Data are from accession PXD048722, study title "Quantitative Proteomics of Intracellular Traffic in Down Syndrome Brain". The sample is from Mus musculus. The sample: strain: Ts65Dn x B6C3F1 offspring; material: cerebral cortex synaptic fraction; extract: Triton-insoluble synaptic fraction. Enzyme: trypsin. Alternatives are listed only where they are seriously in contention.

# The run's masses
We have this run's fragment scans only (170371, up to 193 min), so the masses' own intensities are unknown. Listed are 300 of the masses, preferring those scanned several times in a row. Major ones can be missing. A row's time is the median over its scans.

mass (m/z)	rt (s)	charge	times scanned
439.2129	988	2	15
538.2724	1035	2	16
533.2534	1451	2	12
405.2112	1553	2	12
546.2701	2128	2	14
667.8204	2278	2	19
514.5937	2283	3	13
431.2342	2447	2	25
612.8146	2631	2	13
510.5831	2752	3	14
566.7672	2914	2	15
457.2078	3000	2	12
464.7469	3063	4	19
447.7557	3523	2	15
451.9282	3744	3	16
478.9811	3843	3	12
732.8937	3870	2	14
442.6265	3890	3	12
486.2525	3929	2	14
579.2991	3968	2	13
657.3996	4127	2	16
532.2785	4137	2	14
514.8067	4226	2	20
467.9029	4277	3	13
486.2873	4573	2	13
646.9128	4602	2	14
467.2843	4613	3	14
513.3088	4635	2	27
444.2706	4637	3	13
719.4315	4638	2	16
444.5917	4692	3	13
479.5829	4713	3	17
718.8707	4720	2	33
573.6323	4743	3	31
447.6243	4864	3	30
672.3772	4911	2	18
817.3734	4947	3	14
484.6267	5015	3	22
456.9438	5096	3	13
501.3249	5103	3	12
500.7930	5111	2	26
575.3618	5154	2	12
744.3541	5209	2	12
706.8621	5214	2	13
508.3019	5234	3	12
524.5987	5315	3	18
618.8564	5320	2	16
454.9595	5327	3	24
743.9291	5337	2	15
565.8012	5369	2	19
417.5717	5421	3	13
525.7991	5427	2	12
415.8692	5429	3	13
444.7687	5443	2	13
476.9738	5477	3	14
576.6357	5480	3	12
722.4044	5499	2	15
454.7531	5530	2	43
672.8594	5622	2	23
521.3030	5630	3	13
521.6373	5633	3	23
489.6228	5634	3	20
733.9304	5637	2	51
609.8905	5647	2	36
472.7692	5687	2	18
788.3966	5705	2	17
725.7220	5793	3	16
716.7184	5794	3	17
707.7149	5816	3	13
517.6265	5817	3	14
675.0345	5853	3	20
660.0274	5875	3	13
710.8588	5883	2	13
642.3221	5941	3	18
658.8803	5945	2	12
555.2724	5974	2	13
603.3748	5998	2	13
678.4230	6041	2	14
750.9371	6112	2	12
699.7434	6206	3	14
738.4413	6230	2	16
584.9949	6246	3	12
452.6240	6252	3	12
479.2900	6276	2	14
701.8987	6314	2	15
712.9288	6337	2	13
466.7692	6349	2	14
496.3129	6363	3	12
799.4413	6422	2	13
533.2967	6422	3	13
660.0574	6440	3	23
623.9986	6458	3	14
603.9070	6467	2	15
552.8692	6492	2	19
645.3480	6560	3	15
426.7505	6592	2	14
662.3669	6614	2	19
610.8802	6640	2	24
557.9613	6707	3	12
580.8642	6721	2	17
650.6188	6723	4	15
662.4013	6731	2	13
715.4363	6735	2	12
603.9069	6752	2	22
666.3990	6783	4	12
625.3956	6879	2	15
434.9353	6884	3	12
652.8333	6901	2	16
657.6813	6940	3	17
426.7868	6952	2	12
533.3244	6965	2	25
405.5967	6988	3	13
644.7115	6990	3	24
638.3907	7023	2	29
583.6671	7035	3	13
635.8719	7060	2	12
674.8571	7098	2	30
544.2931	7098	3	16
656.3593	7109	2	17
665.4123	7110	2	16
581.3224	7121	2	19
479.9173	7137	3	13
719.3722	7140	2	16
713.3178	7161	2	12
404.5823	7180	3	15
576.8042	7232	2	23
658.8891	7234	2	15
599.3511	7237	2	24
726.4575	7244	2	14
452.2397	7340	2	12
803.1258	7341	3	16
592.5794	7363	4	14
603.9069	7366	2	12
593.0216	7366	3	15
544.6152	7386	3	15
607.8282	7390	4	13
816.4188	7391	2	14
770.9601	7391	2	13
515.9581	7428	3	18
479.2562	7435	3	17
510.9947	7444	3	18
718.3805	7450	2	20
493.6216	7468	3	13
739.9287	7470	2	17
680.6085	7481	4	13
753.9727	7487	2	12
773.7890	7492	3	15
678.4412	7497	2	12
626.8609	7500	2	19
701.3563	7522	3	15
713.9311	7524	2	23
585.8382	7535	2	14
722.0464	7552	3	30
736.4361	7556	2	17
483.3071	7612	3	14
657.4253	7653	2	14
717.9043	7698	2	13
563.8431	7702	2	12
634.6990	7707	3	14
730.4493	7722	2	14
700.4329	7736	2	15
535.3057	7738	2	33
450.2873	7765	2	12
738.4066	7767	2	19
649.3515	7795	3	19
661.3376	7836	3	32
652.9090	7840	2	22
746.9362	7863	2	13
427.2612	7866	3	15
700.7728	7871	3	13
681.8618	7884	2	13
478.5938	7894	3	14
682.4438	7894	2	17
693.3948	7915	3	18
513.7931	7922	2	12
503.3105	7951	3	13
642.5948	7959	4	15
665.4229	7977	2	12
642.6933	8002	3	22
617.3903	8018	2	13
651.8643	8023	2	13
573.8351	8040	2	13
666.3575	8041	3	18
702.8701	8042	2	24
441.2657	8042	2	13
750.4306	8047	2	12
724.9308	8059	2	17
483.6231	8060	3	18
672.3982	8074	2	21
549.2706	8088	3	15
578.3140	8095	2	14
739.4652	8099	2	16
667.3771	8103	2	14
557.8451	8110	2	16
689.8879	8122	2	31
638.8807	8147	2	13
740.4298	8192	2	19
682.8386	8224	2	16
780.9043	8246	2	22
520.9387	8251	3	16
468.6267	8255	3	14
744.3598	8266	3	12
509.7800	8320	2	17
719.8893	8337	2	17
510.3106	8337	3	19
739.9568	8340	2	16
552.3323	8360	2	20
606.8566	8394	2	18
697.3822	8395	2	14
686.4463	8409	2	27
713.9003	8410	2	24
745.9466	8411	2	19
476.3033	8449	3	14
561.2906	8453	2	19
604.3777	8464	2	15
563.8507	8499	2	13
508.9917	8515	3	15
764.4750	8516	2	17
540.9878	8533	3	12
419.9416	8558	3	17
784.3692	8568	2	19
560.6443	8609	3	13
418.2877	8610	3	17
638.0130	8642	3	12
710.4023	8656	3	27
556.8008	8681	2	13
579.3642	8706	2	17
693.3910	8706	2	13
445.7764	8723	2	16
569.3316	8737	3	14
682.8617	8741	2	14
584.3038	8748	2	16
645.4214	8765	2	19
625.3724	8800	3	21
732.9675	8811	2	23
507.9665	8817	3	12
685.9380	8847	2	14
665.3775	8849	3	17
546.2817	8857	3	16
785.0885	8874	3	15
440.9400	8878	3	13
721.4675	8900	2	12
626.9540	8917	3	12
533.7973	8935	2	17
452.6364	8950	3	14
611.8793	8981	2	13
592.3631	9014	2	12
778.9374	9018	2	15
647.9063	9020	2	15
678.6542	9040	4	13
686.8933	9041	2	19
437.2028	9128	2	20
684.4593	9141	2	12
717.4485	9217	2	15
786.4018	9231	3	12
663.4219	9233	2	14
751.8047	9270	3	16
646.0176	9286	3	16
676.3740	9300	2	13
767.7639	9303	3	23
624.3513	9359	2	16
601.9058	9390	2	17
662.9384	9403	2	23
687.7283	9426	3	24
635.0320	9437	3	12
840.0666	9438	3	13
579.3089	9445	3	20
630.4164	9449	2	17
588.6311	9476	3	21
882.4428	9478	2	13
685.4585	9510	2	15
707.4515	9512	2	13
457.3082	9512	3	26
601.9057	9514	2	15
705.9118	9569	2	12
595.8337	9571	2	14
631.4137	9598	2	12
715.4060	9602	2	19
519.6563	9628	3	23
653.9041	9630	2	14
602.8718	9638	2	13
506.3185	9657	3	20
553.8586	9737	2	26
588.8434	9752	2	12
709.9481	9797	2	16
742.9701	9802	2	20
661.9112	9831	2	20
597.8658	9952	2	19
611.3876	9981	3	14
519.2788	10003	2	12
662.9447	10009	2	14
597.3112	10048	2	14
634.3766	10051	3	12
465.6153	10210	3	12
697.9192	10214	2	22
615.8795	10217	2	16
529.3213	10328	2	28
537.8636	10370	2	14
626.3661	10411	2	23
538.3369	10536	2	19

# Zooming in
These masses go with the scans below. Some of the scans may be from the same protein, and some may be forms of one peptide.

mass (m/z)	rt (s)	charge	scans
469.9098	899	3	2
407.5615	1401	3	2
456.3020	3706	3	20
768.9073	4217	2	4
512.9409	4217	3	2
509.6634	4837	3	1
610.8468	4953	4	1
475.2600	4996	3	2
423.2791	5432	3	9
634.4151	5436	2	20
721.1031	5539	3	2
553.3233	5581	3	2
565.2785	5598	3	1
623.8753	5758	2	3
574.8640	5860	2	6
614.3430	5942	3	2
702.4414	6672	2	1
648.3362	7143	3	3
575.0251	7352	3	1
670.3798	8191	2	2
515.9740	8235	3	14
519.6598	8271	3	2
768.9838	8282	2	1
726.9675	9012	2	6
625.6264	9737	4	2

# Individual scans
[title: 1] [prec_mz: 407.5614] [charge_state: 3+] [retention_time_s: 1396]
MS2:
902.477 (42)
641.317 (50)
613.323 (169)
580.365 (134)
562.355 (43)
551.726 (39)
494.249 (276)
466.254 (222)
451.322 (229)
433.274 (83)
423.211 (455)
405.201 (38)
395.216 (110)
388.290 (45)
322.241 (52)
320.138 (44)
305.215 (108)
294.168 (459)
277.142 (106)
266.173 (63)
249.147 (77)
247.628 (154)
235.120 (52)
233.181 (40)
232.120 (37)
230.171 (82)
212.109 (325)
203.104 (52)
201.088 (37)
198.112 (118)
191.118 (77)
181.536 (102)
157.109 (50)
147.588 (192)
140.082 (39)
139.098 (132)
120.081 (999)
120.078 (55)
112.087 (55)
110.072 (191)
Proposed peptides:
1. RHEAFEK[TMTpro] (98%)
Source protein: Spectrin beta chain, non-erythrocytic 1 (Sptbn1, Q62261) (or a close relative)
Fragment ions: 451.32 (y1), 580.37 (y2), 294.17 (b2), 147.59 (b2++), 423.21 (b3), 212.11 (b3++), 494.25 (b4), 247.63 (b4++), 641.32 (b5), 562.36 (y2-H2O), 277.14 (b2-NH3), 405.20 (b3-H2O), 203.10 (b3-H2O++), 266.17 (a2), 395.22 (a3), 466.25 (a4), 613.32 (a5), 201.09 (internal EA), 110.07 (immonium H), 112.09 (immonium R-NH3), 120.08 (immonium F), 305.22 (intact tag)

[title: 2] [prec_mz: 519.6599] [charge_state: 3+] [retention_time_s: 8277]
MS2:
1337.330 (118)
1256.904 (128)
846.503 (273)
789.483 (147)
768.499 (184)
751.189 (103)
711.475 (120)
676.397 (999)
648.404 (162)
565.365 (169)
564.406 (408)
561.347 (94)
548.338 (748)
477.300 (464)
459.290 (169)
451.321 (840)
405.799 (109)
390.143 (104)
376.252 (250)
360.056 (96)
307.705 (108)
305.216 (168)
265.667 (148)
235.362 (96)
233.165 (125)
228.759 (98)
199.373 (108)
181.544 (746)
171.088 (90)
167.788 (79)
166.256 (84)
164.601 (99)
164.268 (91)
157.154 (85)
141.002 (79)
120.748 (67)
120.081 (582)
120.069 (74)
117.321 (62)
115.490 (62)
Proposed peptides:
1. [TMTpro]-ATAQIGFIK[TMTpro] (99%)
Source protein: High affinity cGMP-specific 3',5'-cyclic phosphodiesterase 9A (Pde9a, O70628)
Fragment ions: 451.32 (y1), 564.41 (y2), 711.48 (y3), 768.50 (y4), 376.25 (b1), 477.30 (b2), 548.34 (b3), 676.40 (b4), 789.48 (b5), 846.50 (b6), 459.29 (b2-H2O), 648.40 (a4), 120.08 (immonium F), 305.22 (intact tag)

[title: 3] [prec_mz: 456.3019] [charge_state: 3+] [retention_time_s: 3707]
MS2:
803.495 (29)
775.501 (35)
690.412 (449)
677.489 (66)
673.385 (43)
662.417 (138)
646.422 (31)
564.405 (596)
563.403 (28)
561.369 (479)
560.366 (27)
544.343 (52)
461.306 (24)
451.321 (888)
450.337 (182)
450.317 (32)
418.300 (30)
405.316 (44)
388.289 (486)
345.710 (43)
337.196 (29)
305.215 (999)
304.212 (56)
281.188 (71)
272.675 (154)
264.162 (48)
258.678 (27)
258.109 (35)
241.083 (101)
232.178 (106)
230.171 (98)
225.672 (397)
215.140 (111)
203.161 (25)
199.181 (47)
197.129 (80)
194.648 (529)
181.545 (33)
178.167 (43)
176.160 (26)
Proposed peptides:
1. [TMTpro]-IGQSLLK[TMTpro] (50%)
2. AEGK[TMTpro]IIK[TMTpro] (5%)
3. anything else (45%)
Fragment ions under the best match: 451.32 (y1), 564.41 (y2), 677.49 (y3), 418.30 (b1), 690.41 (b4), 803.50 (b5), 673.39 (b4-NH3), 662.42 (a4), 775.50 (a5), 305.22 (intact tag)

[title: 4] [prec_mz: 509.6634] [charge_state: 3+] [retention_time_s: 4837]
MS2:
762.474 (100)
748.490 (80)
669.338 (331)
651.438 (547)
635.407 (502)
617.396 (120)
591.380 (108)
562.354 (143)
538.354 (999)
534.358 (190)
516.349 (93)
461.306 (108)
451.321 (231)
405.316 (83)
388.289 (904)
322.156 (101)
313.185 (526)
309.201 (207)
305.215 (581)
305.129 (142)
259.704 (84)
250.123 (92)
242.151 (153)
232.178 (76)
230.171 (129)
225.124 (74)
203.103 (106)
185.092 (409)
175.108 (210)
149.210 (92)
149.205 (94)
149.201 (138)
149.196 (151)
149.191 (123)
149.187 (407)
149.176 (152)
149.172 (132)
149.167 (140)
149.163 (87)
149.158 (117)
Proposed peptides:
1. TTK[TMTpro]LQLSK[TMTpro] (99%)
Source protein: DnaJ homolog subfamily A member 2 (Dnaja2, Q9QYJ0)
Fragment ions: 451.32 (y1), 538.35 (y2), 651.44 (y3), 203.10 (b2), 635.41 (b3), 748.49 (b4), 762.47 (y4-NH3), 185.09 (b2-H2O), 617.40 (b3-H2O), 309.20 (b3-H2O++), 175.11 (a2), 305.22 (intact tag)

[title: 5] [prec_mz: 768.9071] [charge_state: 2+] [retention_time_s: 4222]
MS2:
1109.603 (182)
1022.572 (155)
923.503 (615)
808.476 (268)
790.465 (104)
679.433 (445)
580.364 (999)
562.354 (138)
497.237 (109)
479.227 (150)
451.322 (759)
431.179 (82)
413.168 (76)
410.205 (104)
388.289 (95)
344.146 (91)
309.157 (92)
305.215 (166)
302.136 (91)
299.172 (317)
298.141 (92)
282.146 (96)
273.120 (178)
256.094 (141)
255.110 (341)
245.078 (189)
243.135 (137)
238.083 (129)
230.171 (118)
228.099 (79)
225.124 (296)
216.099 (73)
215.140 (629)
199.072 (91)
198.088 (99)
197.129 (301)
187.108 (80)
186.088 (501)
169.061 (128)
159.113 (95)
Proposed peptides:
1. EIGQSVDEVEK[TMTpro] (99%)
Source protein: Spectrin beta chain, non-erythrocytic 1 (Sptbn1, Q62261)
Fragment ions: 451.32 (y1), 580.36 (y2), 679.43 (y3), 808.48 (y4), 923.50 (y5), 1022.57 (y6), 1109.60 (y7), 243.14 (b2), 562.35 (y2-H2O), 790.47 (y4-H2O), 225.12 (b2-H2O), 282.15 (b3-H2O), 410.21 (b4-H2O), 497.24 (b5-H2O), 215.14 (a2), 159.11 (internal SV-CO), 186.09 (internal GQ), 187.11 (internal SV), 198.09 (internal QS-H2O), 216.10 (internal QS), 245.08 (internal DE), 255.11 (internal GQS-H2O), 273.12 (internal GQS), 299.17 (internal IGQ), 302.14 (internal SVD), 344.15 (internal VDE), 431.18 (internal SVDE), 305.22 (intact tag)

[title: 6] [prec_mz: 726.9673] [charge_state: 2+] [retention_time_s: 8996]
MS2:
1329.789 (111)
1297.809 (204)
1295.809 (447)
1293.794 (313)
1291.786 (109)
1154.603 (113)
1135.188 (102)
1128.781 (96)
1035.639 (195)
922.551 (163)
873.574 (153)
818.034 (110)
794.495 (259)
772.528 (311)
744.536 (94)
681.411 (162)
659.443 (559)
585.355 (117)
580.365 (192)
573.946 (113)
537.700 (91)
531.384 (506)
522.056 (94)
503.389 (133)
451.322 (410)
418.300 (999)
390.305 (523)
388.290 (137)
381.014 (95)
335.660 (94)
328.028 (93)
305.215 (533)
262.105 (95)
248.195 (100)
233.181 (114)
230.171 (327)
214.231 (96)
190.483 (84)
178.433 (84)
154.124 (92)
Proposed peptides:
1. [TMTpro]-LLQLTEK[TMTpro] (99%)
Source protein: Spectrin beta chain, non-erythrocytic 1 (Sptbn1, Q62261)
Fragment ions: 451.32 (y1), 580.37 (y2), 681.41 (y3), 794.50 (y4), 922.55 (y5), 1035.64 (y6), 418.30 (b1), 531.38 (b2), 659.44 (b3), 772.53 (b4), 873.57 (b5), 390.31 (a1), 503.39 (a2), 744.54 (a4), 305.22 (intact tag)

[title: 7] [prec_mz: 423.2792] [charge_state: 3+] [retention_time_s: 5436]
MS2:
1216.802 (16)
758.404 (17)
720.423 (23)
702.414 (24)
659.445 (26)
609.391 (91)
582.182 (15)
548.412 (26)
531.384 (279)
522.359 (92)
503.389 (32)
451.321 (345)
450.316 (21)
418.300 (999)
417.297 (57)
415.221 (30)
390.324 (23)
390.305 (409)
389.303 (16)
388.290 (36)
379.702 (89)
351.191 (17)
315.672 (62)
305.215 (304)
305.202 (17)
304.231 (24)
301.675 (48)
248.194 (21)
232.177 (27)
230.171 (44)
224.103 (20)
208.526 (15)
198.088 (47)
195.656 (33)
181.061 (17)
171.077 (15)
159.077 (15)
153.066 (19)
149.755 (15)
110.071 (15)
Proposed peptides:
1. [TMTpro]-LVAASAK[TMTpro] (80%)
2. anything else (20%)
Source protein: Cyclin-dependent kinase 5 activator 2 (Cdk5r2, O35926), if the peptide is right
Fragment ions: 451.32 (y1), 522.36 (y2), 609.39 (y3), 305.20 (y3++), 418.30 (b1), 659.45 (b4), 390.31 (a1), 159.08 (internal AS), 305.22 (intact tag)

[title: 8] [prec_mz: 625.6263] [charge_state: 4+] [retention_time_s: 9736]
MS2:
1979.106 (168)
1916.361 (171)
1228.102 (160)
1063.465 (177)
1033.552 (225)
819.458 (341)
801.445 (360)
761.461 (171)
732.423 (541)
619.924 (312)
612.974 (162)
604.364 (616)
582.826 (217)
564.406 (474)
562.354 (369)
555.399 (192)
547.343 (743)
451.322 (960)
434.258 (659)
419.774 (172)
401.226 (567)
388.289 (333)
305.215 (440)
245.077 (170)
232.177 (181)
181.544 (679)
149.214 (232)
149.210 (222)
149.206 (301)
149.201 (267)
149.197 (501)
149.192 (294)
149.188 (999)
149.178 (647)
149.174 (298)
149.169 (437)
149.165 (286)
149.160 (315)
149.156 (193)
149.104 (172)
Proposed peptides:
1. [TMTpro]-EIGQSVDEVEK[TMTpro]LIK[TMTpro] (99%)
Source protein: Spectrin beta chain, non-erythrocytic 1 (Sptbn1, Q62261)
Fragment ions: 451.32 (y1), 564.41 (y2), 555.40 (y4++), 619.92 (y5++), 434.26 (b1), 547.34 (b2), 604.36 (b3), 732.42 (b4), 819.46 (b5), 1033.55 (b7), 801.45 (b5-H2O), 305.22 (intact tag)

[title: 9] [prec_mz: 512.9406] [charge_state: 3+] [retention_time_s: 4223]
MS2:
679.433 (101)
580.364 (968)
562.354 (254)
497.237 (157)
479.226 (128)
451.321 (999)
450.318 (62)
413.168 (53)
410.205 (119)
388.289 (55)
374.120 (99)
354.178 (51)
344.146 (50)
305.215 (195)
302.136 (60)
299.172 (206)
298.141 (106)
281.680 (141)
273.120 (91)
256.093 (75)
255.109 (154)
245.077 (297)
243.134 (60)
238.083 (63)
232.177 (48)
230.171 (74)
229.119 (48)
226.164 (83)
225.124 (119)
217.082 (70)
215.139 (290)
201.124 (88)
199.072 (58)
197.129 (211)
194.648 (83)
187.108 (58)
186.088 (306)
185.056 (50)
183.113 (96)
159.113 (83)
Same neutral mass as scan 5, in a different charge state and at about the same time. Recurring here: that scan's b2, y1, y2 and y3.
Proposed peptides:
1. EIGQSVDEVEK[TMTpro] (75%)
2. anything else (25%)
Source protein: Spectrin beta chain, non-erythrocytic 1 (Sptbn1, Q62261), if the peptide is right
Fragment ions: 451.32 (y1), 226.16 (y1++), 580.36 (y2), 679.43 (y3), 243.13 (b2), 562.35 (y2-H2O), 281.68 (y2-H2O++), 225.12 (b2-H2O), 410.21 (b4-H2O), 497.24 (b5-H2O), 215.14 (a2), 159.11 (internal SV-CO), 186.09 (internal GQ), 187.11 (internal SV), 201.12 (internal EV-CO), 217.08 (internal DE-CO), 229.12 (internal EV), 245.08 (internal DE), 255.11 (internal GQS-H2O), 273.12 (internal GQS), 299.17 (internal IGQ), 302.14 (internal SVD), 344.15 (internal VDE), 305.22 (intact tag)

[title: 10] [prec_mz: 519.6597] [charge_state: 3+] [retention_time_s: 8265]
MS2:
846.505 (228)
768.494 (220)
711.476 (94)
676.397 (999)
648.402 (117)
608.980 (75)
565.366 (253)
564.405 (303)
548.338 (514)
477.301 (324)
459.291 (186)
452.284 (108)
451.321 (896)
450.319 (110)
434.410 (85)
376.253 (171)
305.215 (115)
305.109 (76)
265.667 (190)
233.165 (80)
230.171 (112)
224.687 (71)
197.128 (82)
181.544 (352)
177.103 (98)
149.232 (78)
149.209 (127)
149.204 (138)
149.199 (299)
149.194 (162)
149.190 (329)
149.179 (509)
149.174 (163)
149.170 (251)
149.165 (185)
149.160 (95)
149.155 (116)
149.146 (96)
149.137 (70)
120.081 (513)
Same precursor as scan 2 and at about the same time. Recurring here: that scan's b2, b3, b4, b6, y1, y2, y3 and y4.
Proposed peptides:
1. [TMTpro]-ATAQIGFIK[TMTpro] (99%)
Source protein: High affinity cGMP-specific 3',5'-cyclic phosphodiesterase 9A (Pde9a, O70628)
Fragment ions: 451.32 (y1), 564.41 (y2), 711.48 (y3), 768.49 (y4), 376.25 (b1), 477.30 (b2), 548.34 (b3), 676.40 (b4), 846.51 (b6), 459.29 (b2-H2O), 648.40 (a4), 120.08 (immonium F), 305.22 (intact tag)

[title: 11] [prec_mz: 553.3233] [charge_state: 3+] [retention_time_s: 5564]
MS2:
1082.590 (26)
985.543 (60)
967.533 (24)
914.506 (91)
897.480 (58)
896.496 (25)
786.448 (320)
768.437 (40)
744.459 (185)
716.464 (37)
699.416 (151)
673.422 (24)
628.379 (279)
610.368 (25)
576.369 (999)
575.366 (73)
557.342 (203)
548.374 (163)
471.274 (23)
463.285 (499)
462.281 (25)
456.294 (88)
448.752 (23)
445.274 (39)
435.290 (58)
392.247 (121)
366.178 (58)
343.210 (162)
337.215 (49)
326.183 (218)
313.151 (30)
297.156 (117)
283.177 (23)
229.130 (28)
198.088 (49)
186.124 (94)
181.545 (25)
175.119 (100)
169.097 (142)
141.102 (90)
Proposed peptides:
1. [TMTpro]-SALPAQSAATLPAR (99%)
Source protein: Spectrin beta chain, non-erythrocytic 1 (Sptbn1, Q62261)
Fragment ions: 175.12 (y1), 343.21 (y3), 456.29 (y4), 557.34 (y5), 628.38 (y6), 699.42 (y7), 786.45 (y8), 914.51 (y9), 985.54 (y10), 1082.59 (y11), 392.25 (b1), 463.29 (b2), 576.37 (b3), 673.42 (b4), 744.46 (b5), 229.13 (y2-NH3), 326.18 (y3-NH3), 610.37 (y6-H2O), 768.44 (y8-H2O), 896.50 (y9-H2O), 897.48 (y9-NH3), 448.75 (y9-H2O++), 967.53 (y10-H2O), 445.27 (b2-H2O), 435.29 (a2), 548.37 (a3), 716.46 (a5), 141.10 (internal PA-CO), 169.10 (internal PA), 297.16 (internal PAQ)

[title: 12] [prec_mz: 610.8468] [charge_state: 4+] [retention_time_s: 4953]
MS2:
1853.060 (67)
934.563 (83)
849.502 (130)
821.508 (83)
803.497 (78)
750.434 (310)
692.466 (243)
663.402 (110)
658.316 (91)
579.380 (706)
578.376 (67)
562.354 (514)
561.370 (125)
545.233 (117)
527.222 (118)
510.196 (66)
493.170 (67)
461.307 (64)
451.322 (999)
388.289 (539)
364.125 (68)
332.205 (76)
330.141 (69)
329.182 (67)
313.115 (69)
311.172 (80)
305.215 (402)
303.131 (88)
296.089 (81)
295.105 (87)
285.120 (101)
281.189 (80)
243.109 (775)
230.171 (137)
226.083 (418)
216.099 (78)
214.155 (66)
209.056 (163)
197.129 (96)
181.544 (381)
Proposed peptides:
1. NQSSQISTEK[TMTpro]VNQLQK[TMTpro] (99%)
Source protein: Rho-associated protein kinase 2 (Rock2, P70336)
Fragment ions: 451.32 (y1), 579.38 (y2), 692.47 (y3), 934.56 (y5), 243.11 (b2), 330.14 (b3), 545.23 (b5), 658.32 (b6), 561.37 (y2-H2O), 562.35 (y2-NH3), 803.50 (y4-NH3), 226.08 (b2-NH3), 313.12 (b3-NH3), 527.22 (b5-H2O), 216.10 (internal QS), 285.12 (internal QSS-H2O), 303.13 (internal QSS), 311.17 (internal SQI-H2O), 329.18 (internal SQI), 663.40 (internal TEK[TMTpro]), 750.43 (internal STEK[TMTpro]), 305.22 (intact tag)

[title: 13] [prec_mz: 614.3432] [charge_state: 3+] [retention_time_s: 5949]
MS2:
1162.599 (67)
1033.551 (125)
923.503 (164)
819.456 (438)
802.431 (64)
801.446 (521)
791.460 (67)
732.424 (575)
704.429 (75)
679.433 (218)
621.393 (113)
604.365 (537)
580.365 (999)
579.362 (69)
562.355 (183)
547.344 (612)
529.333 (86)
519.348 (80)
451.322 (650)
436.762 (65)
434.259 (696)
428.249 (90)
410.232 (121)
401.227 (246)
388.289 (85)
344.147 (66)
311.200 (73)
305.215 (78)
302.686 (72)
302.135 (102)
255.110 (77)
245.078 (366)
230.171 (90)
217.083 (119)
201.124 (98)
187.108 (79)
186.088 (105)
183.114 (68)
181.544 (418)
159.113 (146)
Against scan 5, this peptide measures about 304.21 Da heavier. Shared peaks include that scan's y1, y2, y3 and y5. Shifted by that mass: that scan's b2 to 547.34.
Proposed peptides:
1. [TMTpro]-EIGQSVDEVEK[TMTpro] (99%)
Source protein: Spectrin beta chain, non-erythrocytic 1 (Sptbn1, Q62261)
Fragment ions: 451.32 (y1), 580.37 (y2), 679.43 (y3), 923.50 (y5), 434.26 (b1), 547.34 (b2), 604.37 (b3), 732.42 (b4), 819.46 (b5), 1033.55 (b7), 1162.60 (b8), 562.36 (y2-H2O), 529.33 (b2-H2O), 801.45 (b5-H2O), 802.43 (b5-NH3), 519.35 (a2), 704.43 (a4), 791.46 (a5), 159.11 (internal SV-CO), 186.09 (internal GQ), 187.11 (internal SV), 217.08 (internal DE-CO), 245.08 (internal DE), 302.14 (internal SVD), 344.15 (internal VDE), 305.22 (intact tag)

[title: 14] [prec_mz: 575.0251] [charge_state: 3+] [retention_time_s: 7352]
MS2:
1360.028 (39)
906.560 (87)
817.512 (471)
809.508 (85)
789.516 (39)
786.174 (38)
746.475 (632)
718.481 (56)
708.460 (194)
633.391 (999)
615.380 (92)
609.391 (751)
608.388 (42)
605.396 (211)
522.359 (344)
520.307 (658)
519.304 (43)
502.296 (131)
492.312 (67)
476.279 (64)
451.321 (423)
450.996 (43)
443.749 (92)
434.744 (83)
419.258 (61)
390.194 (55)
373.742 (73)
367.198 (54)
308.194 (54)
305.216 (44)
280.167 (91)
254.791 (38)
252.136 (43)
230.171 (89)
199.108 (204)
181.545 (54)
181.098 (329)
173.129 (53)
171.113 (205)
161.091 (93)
Proposed peptides:
1. [TMTpro]-GGTILAPTVSAK[TMTpro] (99%)
Source protein: Probable ATP-dependent RNA helicase DDX46 (Ddx46, Q569Z5)
Fragment ions: 451.32 (y1), 522.36 (y2), 609.39 (y3), 708.46 (y4), 809.51 (y5), 906.56 (y6), 419.26 (b2), 520.31 (b3), 633.39 (b4), 746.48 (b5), 817.51 (b6), 502.30 (b3-H2O), 615.38 (b4-H2O), 492.31 (a3), 605.40 (a4), 718.48 (a5), 789.52 (a6), 171.11 (internal PT-CO), 181.10 (internal PT-H2O), 199.11 (internal PT), 305.22 (intact tag)

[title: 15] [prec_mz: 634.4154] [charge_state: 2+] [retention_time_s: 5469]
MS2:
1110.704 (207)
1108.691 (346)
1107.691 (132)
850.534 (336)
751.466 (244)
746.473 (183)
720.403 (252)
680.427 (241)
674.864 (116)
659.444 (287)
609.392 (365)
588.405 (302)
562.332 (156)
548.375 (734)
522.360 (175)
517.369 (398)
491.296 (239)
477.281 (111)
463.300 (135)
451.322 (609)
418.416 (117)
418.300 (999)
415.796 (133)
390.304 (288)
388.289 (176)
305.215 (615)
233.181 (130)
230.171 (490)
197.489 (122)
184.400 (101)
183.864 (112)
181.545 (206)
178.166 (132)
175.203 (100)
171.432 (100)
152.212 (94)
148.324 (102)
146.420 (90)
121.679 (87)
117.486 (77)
Proposed peptides:
1. [TMTpro]-LVAASAK[TMTpro] (99%)
Source protein: Cyclin-dependent kinase 5 activator 2 (Cdk5r2, O35926)
Fragment ions: 451.32 (y1), 522.36 (y2), 609.39 (y3), 680.43 (y4), 751.47 (y5), 850.53 (y6), 418.30 (b1), 517.37 (b2), 588.41 (b3), 659.44 (b4), 746.47 (b5), 390.30 (a1), 305.22 (intact tag)

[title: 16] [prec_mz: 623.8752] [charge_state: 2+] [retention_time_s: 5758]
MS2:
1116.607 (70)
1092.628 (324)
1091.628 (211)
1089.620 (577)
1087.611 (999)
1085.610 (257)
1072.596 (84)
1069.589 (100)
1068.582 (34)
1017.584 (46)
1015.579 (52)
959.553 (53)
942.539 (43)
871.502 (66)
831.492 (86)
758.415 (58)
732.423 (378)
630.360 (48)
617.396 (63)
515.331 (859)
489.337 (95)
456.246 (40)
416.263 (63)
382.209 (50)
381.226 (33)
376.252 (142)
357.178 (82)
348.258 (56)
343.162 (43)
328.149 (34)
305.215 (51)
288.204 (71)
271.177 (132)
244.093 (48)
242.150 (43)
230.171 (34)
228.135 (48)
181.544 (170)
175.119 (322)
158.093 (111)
Proposed peptides:
1. [TMTpro]-ALQDVQIR (99%)
Source protein: Enhancer of mRNA-decapping protein 4 (Edc4, Q3UJB9)
Fragment ions: 175.12 (y1), 288.20 (y2), 416.26 (y3), 515.33 (y4), 630.36 (y5), 758.42 (y6), 871.50 (y7), 376.25 (b1), 489.34 (b2), 617.40 (b3), 732.42 (b4), 831.49 (b5), 959.55 (b6), 158.09 (y1-NH3), 271.18 (y2-NH3), 348.26 (a1), 228.14 (internal VQ), 242.15 (internal LQ), 244.09 (internal QD), 343.16 (internal QDV), 357.18 (internal LQD), 456.25 (internal LQDV), 305.22 (intact tag)

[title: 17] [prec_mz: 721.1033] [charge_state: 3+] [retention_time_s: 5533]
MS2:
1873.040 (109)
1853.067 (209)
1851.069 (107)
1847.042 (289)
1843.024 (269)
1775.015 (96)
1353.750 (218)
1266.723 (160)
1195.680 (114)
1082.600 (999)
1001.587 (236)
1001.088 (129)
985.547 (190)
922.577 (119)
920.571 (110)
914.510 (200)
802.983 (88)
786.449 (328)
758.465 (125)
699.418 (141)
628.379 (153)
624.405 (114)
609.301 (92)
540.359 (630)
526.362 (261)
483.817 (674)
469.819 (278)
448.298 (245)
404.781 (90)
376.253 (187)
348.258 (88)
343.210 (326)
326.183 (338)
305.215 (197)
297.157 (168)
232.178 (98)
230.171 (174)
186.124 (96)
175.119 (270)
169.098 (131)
Relative to scan 11, the neutral mass is about 503.34 Da heavier. The peaks in common include that scan's y1, y3, y6, y7, y8, y9, y10 and y11.
Proposed peptides:
1. [TMTpro]-AK[TMTpro]SALPAQSAATLPAR (99%)
Source protein: Spectrin beta chain, non-erythrocytic 1 (Sptbn1, Q62261)
Fragment ions: 175.12 (y1), 343.21 (y3), 628.38 (y6), 699.42 (y7), 786.45 (y8), 914.51 (y9), 985.55 (y10), 1082.60 (y11), 1195.68 (y12), 1266.72 (y13), 1353.75 (y14), 376.25 (b1), 404.78 (b2++), 448.30 (b3++), 483.82 (b4++), 540.36 (b5++), 624.41 (b7++), 802.98 (b11++), 326.18 (y3-NH3), 758.47 (b10-H2O++), 348.26 (a1), 169.10 (internal PA), 297.16 (internal PAQ), 305.22 (intact tag)

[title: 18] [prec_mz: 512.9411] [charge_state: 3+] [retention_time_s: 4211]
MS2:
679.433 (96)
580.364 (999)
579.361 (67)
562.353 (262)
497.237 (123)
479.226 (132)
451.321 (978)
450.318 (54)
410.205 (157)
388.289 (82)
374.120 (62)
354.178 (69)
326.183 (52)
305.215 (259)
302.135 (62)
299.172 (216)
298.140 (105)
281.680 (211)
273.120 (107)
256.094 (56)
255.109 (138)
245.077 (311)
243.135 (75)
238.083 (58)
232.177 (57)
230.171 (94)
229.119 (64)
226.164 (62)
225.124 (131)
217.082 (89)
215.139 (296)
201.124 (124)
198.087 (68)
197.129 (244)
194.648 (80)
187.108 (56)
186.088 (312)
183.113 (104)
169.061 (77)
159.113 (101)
The same neutral mass as scan 5, at another charge and at about the same time. Recurring here: that scan's b2, y1, y2 and y3.
Proposed peptides:
1. EIGQSVDEVEK[TMTpro] (70%)
2. anything else (30%)
Source protein: Spectrin beta chain, non-erythrocytic 1 (Sptbn1, Q62261), if the peptide is right
Fragment ions: 451.32 (y1), 226.16 (y1++), 580.36 (y2), 679.43 (y3), 243.14 (b2), 562.35 (y2-H2O), 281.68 (y2-H2O++), 225.12 (b2-H2O), 410.21 (b4-H2O), 497.24 (b5-H2O), 215.14 (a2), 159.11 (internal SV-CO), 186.09 (internal GQ), 187.11 (internal SV), 201.12 (internal EV-CO), 217.08 (internal DE-CO), 229.12 (internal EV), 245.08 (internal DE), 255.11 (internal GQS-H2O), 273.12 (internal GQS), 299.17 (internal IGQ), 302.14 (internal SVD), 305.22 (intact tag)

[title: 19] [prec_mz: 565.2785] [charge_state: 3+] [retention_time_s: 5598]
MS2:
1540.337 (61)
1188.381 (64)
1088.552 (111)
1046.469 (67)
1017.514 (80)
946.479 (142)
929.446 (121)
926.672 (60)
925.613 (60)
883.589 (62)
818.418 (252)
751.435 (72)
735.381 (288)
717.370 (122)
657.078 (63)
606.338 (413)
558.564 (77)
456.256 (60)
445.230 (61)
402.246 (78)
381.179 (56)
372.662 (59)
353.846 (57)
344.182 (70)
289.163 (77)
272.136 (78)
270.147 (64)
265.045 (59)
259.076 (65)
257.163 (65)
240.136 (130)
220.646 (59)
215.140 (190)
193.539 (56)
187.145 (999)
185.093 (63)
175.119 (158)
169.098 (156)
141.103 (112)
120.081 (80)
Proposed peptides:
1. TLETPAAQM[Oxidation]EGFLNR (98%)
Source protein: Spectrin beta chain, non-erythrocytic 1 (Sptbn1, Q62261)
Fragment ions: 175.12 (y1), 289.16 (y2), 402.25 (y3), 606.34 (y5), 735.38 (y6), 215.14 (b2), 344.18 (b3), 445.23 (b4), 272.14 (y2-NH3), 717.37 (y6-H2O), 818.42 (y7-CH4SO), 946.48 (y8-CH4SO), 1017.51 (y9-CH4SO), 1088.55 (y10-CH4SO), 187.15 (a2), 141.10 (internal PA-CO), 169.10 (internal PA), 240.14 (internal PAA), 270.15 (internal TPA), 120.08 (immonium F)

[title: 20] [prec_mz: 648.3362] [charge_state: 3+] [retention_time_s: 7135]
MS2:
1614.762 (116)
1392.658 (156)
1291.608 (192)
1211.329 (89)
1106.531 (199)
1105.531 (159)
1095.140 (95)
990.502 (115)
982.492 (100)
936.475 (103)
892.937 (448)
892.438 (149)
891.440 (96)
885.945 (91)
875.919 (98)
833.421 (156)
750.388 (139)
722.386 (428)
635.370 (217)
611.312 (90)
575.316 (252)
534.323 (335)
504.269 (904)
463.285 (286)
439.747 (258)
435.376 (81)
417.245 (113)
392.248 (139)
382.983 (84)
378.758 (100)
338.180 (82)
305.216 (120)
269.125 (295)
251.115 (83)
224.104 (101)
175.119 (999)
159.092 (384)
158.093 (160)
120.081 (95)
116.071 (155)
Proposed peptides:
1. [TMTpro]-SAATWDERFSALER (99%)
Source protein: Spectrin beta chain, non-erythrocytic 1 (Sptbn1, Q62261)
Fragment ions: 175.12 (y1), 417.25 (y3), 575.32 (y5), 722.39 (y6), 439.75 (y7++), 504.27 (y8++), 392.25 (b1), 463.29 (b2), 534.32 (b3), 635.37 (b4), 936.48 (b6), 611.31 (b8++), 158.09 (y1-NH3), 990.50 (y8-NH3), 1105.53 (y9-NH3), 1291.61 (y10-NH3), 1392.66 (y11-NH3), 120.08 (immonium F), 159.09 (immonium W), 305.22 (intact tag), 1106.53 (y9-NH3 13C)

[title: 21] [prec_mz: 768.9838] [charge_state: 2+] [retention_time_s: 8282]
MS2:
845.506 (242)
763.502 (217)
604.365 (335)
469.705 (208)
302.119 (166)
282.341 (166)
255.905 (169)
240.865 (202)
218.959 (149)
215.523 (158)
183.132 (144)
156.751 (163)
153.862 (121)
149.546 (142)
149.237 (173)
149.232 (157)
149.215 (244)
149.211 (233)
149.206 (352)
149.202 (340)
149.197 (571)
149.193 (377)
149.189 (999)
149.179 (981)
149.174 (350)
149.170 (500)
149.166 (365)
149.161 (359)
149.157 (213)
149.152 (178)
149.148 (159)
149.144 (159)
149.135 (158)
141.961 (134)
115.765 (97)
Proposed peptides:
1. [TMTpro]-ALDVAALQK[TMTpro] (90%)
Source protein: Transmembrane protein 214 (Tmem214, Q8BM55)
Fragment ions: 763.50 (y4), 604.37 (b3), 845.51 (b6)

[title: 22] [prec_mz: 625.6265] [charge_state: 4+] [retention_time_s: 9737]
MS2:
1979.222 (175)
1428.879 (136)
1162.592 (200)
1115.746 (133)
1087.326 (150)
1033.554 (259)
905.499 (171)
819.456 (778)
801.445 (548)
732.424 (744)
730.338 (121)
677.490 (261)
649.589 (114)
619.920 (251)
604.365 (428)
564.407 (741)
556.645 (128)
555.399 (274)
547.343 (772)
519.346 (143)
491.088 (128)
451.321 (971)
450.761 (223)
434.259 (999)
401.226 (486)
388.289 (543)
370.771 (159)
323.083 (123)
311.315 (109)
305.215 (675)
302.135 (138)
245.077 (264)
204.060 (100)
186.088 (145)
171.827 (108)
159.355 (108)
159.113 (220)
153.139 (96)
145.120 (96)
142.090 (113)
The same precursor as scan 8 and at about the same time. Recurring here: scan 8's b3, b4, b5, b7, y1, y2, y4++ and y5++.
Proposed peptides:
1. [TMTpro]-EIGQSVDEVEK[TMTpro]LIK[TMTpro] (99%)
Source protein: Spectrin beta chain, non-erythrocytic 1 (Sptbn1, Q62261)
Fragment ions: 451.32 (y1), 564.41 (y2), 677.49 (y3), 555.40 (y4++), 619.92 (y5++), 434.26 (b1), 547.34 (b2), 604.37 (b3), 732.42 (b4), 819.46 (b5), 1033.55 (b7), 1162.59 (b8), 801.45 (b5-H2O), 519.35 (a2), 186.09 (internal GQ), 245.08 (internal DE), 302.14 (internal SVD), 305.22 (intact tag)

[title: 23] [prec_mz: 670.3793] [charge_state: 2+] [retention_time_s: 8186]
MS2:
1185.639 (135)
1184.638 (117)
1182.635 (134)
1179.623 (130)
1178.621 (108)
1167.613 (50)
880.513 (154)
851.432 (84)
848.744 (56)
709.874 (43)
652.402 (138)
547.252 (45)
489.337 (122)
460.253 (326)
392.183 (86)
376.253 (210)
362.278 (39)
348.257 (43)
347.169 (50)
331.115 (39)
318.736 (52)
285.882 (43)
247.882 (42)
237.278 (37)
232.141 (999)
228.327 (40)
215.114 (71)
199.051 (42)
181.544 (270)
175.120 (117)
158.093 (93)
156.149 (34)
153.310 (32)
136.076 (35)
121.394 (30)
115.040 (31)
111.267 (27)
Proposed peptides:
1. [TMTpro]-AIYLDIDGR (99%)
Source protein: High affinity cGMP-specific 3',5'-cyclic phosphodiesterase 9A (Pde9a, O70628)
Fragment ions: 175.12 (y1), 232.14 (y2), 347.17 (y3), 460.25 (y4), 851.43 (y7), 376.25 (b1), 489.34 (b2), 652.40 (b3), 880.51 (b5), 158.09 (y1-NH3), 215.11 (y2-NH3), 348.26 (a1), 392.18 (internal YLD), 136.08 (immonium Y)

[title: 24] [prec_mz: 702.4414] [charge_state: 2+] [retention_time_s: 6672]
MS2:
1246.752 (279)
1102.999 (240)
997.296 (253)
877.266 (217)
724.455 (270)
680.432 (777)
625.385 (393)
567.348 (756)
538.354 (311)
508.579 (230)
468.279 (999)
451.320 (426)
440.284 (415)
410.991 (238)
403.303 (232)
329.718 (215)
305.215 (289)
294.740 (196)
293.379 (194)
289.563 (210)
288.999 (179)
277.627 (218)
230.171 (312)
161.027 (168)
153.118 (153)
Proposed peptides:
1. [TMTpro]-YVIVSSK[TMTpro] (99%)
Source protein: Rho-associated protein kinase 2 (Rock2, P70336)
Fragment ions: 451.32 (y1), 538.35 (y2), 625.39 (y3), 724.46 (y4), 468.28 (b1), 567.35 (b2), 680.43 (b3), 440.28 (a1), 305.22 (intact tag)

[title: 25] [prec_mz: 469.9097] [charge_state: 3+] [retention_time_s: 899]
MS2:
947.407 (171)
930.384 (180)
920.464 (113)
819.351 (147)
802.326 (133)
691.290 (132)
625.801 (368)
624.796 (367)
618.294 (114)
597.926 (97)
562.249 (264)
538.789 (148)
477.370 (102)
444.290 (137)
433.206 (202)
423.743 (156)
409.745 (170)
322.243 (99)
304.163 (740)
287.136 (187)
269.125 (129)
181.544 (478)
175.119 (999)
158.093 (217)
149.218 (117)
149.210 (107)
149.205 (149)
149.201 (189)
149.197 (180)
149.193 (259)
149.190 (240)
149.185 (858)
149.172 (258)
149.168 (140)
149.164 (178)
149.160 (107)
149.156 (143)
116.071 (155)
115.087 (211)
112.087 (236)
Proposed peptides:
1. [TMTpro]-RQQEEEER (99%)
Source protein: Spectrin beta chain, non-erythrocytic 1 (Sptbn1, Q62261)
Fragment ions: 175.12 (y1), 304.16 (y2), 433.21 (y3), 562.25 (y4), 691.29 (y5), 819.35 (y6), 947.41 (y7), 423.74 (b4++), 158.09 (y1-NH3), 287.14 (y2-NH3), 802.33 (y6-NH3), 930.38 (y7-NH3), 112.09 (immonium R-NH3)

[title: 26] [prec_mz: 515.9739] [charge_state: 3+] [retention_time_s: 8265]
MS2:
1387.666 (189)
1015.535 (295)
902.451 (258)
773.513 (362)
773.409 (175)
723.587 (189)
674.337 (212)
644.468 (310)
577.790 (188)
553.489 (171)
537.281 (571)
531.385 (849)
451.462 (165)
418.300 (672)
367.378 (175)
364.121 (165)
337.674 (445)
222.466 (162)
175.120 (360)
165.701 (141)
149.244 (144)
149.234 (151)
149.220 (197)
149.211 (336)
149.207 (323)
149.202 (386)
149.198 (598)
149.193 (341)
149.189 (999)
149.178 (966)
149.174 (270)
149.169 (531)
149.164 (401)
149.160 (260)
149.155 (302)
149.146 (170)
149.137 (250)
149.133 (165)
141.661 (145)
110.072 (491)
Proposed peptides:
1. [TMTpro]-LILEVHQFSR (99%)
Source protein: Spectrin beta chain, non-erythrocytic 1 (Sptbn1, Q62261)
Fragment ions: 175.12 (y1), 537.28 (y4), 674.34 (y5), 337.67 (y5++), 773.41 (y6), 902.45 (y7), 1015.54 (y8), 418.30 (b1), 531.39 (b2), 644.47 (b3), 773.51 (b4), 110.07 (immonium H)

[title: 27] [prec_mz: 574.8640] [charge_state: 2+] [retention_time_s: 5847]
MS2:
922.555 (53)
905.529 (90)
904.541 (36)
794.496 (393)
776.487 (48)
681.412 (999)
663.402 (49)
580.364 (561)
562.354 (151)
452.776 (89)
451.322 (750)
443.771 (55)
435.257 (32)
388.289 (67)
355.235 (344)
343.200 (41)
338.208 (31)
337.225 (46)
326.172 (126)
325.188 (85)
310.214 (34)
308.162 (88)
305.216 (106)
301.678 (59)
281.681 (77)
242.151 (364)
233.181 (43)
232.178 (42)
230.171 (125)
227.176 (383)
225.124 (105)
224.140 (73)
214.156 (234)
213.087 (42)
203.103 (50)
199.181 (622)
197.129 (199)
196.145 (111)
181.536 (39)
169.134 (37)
Relative to scan 6, the neutral mass is about 304.21 Da lighter. Shared peaks include that scan's y1, y2, y3, y4 and y5. Moved by the same mass: scan 6's b2 to 227.18, b3 to 355.24.
Proposed peptides:
1. LLQLTEK[TMTpro] (99%)
Source protein: Spectrin beta chain, non-erythrocytic 1 (Sptbn1, Q62261)
Fragment ions: 451.32 (y1), 580.36 (y2), 681.41 (y3), 794.50 (y4), 922.56 (y5), 227.18 (b2), 355.24 (b3), 562.35 (y2-H2O), 663.40 (y3-H2O), 776.49 (y4-H2O), 904.54 (y5-H2O), 905.53 (y5-NH3), 452.78 (y5-H2O++), 337.23 (b3-H2O), 338.21 (b3-NH3), 199.18 (a2), 214.16 (internal LQ-CO), 242.15 (internal LQ), 325.19 (internal QLT-H2O), 343.20 (internal QLT), 305.22 (intact tag)

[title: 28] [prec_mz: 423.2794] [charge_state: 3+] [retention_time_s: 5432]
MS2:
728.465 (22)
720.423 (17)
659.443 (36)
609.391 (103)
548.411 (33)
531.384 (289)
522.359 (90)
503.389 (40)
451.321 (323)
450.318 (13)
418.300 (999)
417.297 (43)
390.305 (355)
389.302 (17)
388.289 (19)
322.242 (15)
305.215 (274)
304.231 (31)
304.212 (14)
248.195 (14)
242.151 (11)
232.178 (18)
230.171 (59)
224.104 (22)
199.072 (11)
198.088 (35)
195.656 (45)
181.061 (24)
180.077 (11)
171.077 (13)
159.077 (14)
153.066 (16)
Same neutral mass as scan 15, at another charge. Recurring here: that scan's b1, b4, y1, y2 and y3.
Proposed peptides:
1. [TMTpro]-LVAASAK[TMTpro] (90%)
Source protein: Cyclin-dependent kinase 5 activator 2 (Cdk5r2, O35926)
Fragment ions: 451.32 (y1), 522.36 (y2), 609.39 (y3), 418.30 (b1), 659.44 (b4), 728.47 (b5-H2O), 390.31 (a1), 159.08 (internal AS), 242.15 (internal VAA), 305.22 (intact tag)

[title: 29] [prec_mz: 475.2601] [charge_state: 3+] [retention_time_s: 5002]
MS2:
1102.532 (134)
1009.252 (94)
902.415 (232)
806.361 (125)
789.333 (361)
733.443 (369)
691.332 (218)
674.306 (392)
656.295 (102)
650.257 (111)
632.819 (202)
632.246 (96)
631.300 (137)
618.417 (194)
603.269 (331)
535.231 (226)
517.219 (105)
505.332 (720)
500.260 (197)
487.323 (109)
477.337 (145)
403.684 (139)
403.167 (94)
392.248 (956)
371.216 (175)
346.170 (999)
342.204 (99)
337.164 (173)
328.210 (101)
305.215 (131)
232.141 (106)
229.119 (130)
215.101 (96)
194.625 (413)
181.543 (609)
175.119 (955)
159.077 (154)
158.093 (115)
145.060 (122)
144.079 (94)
Proposed peptides:
1. [TMTpro]-SLLDACEGRR (99%)
Source protein: Spectrin beta chain, non-erythrocytic 1 (Sptbn1, Q62261)
Fragment ions: 175.12 (y1), 194.63 (y3++), 691.33 (y6), 346.17 (y6++), 806.36 (y7), 403.68 (y7++), 392.25 (b1), 505.33 (b2), 618.42 (b3), 733.44 (b4), 158.09 (y1-NH3), 371.22 (y3-NH3), 500.26 (y4-NH3), 603.27 (y5-NH3), 674.31 (y6-NH3), 337.16 (y6-H2O++), 789.33 (y7-NH3), 902.42 (y8-NH3), 487.32 (b2-H2O), 477.34 (a2), 229.12 (internal LD), 342.20 (internal LLD), 403.17 (internal LDAC), 305.22 (intact tag)

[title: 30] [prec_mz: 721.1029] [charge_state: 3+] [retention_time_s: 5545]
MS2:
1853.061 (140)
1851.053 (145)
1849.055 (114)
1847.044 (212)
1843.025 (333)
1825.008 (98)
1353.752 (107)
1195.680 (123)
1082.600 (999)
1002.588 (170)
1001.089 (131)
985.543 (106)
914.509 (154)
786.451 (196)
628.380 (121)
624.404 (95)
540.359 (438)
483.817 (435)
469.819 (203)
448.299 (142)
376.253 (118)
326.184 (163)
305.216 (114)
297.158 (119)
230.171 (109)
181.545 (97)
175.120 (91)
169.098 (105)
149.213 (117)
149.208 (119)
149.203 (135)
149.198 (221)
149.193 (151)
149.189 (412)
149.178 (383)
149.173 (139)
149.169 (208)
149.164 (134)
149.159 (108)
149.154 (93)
Same precursor as scan 17 and at about the same time. Shared peaks include scan 17's y1, y6, y8, y9, y10, y11, y12 and y14.
Proposed peptides:
1. [TMTpro]-AK[TMTpro]SALPAQSAATLPAR (99%)
Source protein: Spectrin beta chain, non-erythrocytic 1 (Sptbn1, Q62261)
Fragment ions: 175.12 (y1), 628.38 (y6), 786.45 (y8), 914.51 (y9), 985.54 (y10), 1082.60 (y11), 1195.68 (y12), 1353.75 (y14), 376.25 (b1), 448.30 (b3++), 483.82 (b4++), 540.36 (b5++), 624.40 (b7++), 326.18 (y3-NH3), 169.10 (internal PA), 297.16 (internal PAQ), 305.22 (intact tag)

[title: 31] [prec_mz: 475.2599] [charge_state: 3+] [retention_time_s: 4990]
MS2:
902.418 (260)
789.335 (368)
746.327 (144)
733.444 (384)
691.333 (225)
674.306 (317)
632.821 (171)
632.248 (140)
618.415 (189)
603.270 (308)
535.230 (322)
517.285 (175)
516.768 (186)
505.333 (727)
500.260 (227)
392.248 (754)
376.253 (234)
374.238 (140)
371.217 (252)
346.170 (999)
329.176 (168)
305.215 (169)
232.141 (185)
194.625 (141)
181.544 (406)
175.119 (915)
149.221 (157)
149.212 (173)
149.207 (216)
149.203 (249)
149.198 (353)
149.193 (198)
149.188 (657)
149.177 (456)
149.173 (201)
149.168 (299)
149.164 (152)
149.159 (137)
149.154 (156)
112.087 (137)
The same precursor as scan 29 and at about the same time. Recurring here: scan 29's b1, b2, b3, b4, y1, y3++, y6 and y6++.
Proposed peptides:
1. [TMTpro]-SLLDACEGRR (99%)
Source protein: Spectrin beta chain, non-erythrocytic 1 (Sptbn1, Q62261)
Fragment ions: 175.12 (y1), 194.63 (y3++), 517.29 (y4), 691.33 (y6), 346.17 (y6++), 516.77 (y9++), 392.25 (b1), 505.33 (b2), 618.42 (b3), 733.44 (b4), 371.22 (y3-NH3), 500.26 (y4-NH3), 603.27 (y5-NH3), 674.31 (y6-NH3), 789.34 (y7-NH3), 902.42 (y8-NH3), 112.09 (immonium R-NH3), 305.22 (intact tag)

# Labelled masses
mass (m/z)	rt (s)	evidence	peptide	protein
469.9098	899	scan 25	[TMTpro]-RQQEEEER	Sptbn1
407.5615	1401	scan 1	RHEAFEK[TMTpro]	Sptbn1 (or a close relative)
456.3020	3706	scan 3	[TMTpro]-IGQSLLK[TMTpro] (uncertain)	-
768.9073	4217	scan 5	EIGQSVDEVEK[TMTpro]	Sptbn1
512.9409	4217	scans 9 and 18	EIGQSVDEVEK[TMTpro] (uncertain)	Sptbn1, if the peptide is right
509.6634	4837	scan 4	TTK[TMTpro]LQLSK[TMTpro]	Dnaja2
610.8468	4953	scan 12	NQSSQISTEK[TMTpro]VNQLQK[TMTpro]	Rock2
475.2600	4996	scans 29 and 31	[TMTpro]-SLLDACEGRR	Sptbn1
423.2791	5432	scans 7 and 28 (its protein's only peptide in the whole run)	[TMTpro]-LVAASAK[TMTpro]	Cdk5r2 (rests on one peptide)
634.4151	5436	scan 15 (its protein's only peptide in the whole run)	[TMTpro]-LVAASAK[TMTpro]	Cdk5r2 (rests on one peptide)
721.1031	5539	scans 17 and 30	[TMTpro]-AK[TMTpro]SALPAQSAATLPAR	Sptbn1
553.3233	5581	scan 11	[TMTpro]-SALPAQSAATLPAR	Sptbn1
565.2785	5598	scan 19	TLETPAAQM[Oxidation]EGFLNR	Sptbn1
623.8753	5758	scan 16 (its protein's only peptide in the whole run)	[TMTpro]-ALQDVQIR	Edc4 (rests on one peptide)
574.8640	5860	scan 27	LLQLTEK[TMTpro]	Sptbn1
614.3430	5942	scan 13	[TMTpro]-EIGQSVDEVEK[TMTpro]	Sptbn1
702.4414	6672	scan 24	[TMTpro]-YVIVSSK[TMTpro]	Rock2
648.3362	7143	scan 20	[TMTpro]-SAATWDERFSALER	Sptbn1
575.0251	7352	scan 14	[TMTpro]-GGTILAPTVSAK[TMTpro]	Ddx46
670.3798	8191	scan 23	[TMTpro]-AIYLDIDGR	Pde9a
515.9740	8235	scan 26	[TMTpro]-LILEVHQFSR	Sptbn1
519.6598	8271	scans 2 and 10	[TMTpro]-ATAQIGFIK[TMTpro]	Pde9a
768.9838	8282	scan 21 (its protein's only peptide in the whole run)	[TMTpro]-ALDVAALQK[TMTpro]	Tmem214 (rests on one peptide)
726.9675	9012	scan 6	[TMTpro]-LLQLTEK[TMTpro]	Sptbn1
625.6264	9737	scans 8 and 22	[TMTpro]-EIGQSVDEVEK[TMTpro]LIK[TMTpro]	Sptbn1

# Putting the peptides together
- Scans 1, 5, 6, 8, 11, 13, 17, 19, 20, 22, 25, 26, 27, 29, 30 and 31: 11 peptides of Spectrin beta chain, non-erythrocytic 1 (Sptbn1, Q62261). These scans cover residues 1895-1904, 1992-1998, 2015-2024, 2044-2078, 2089-2096 and 2175-2205 of its 2363 residues. 1 of the peptides could also come from a close relative. Scans 9 and 18 may belong here too.
- Scans 2, 10 and 23: 2 peptides of High affinity cGMP-specific 3',5'-cyclic phosphodiesterase 9A (Pde9a, O70628). These scans cover residues 12-20 and 449-457 of its 534 residues.
- Scans 12 and 24: 2 peptides of Rho-associated protein kinase 2 (Rock2, P70336). These scans cover residues 547-562 and 1174-1180 of its 1388 residues.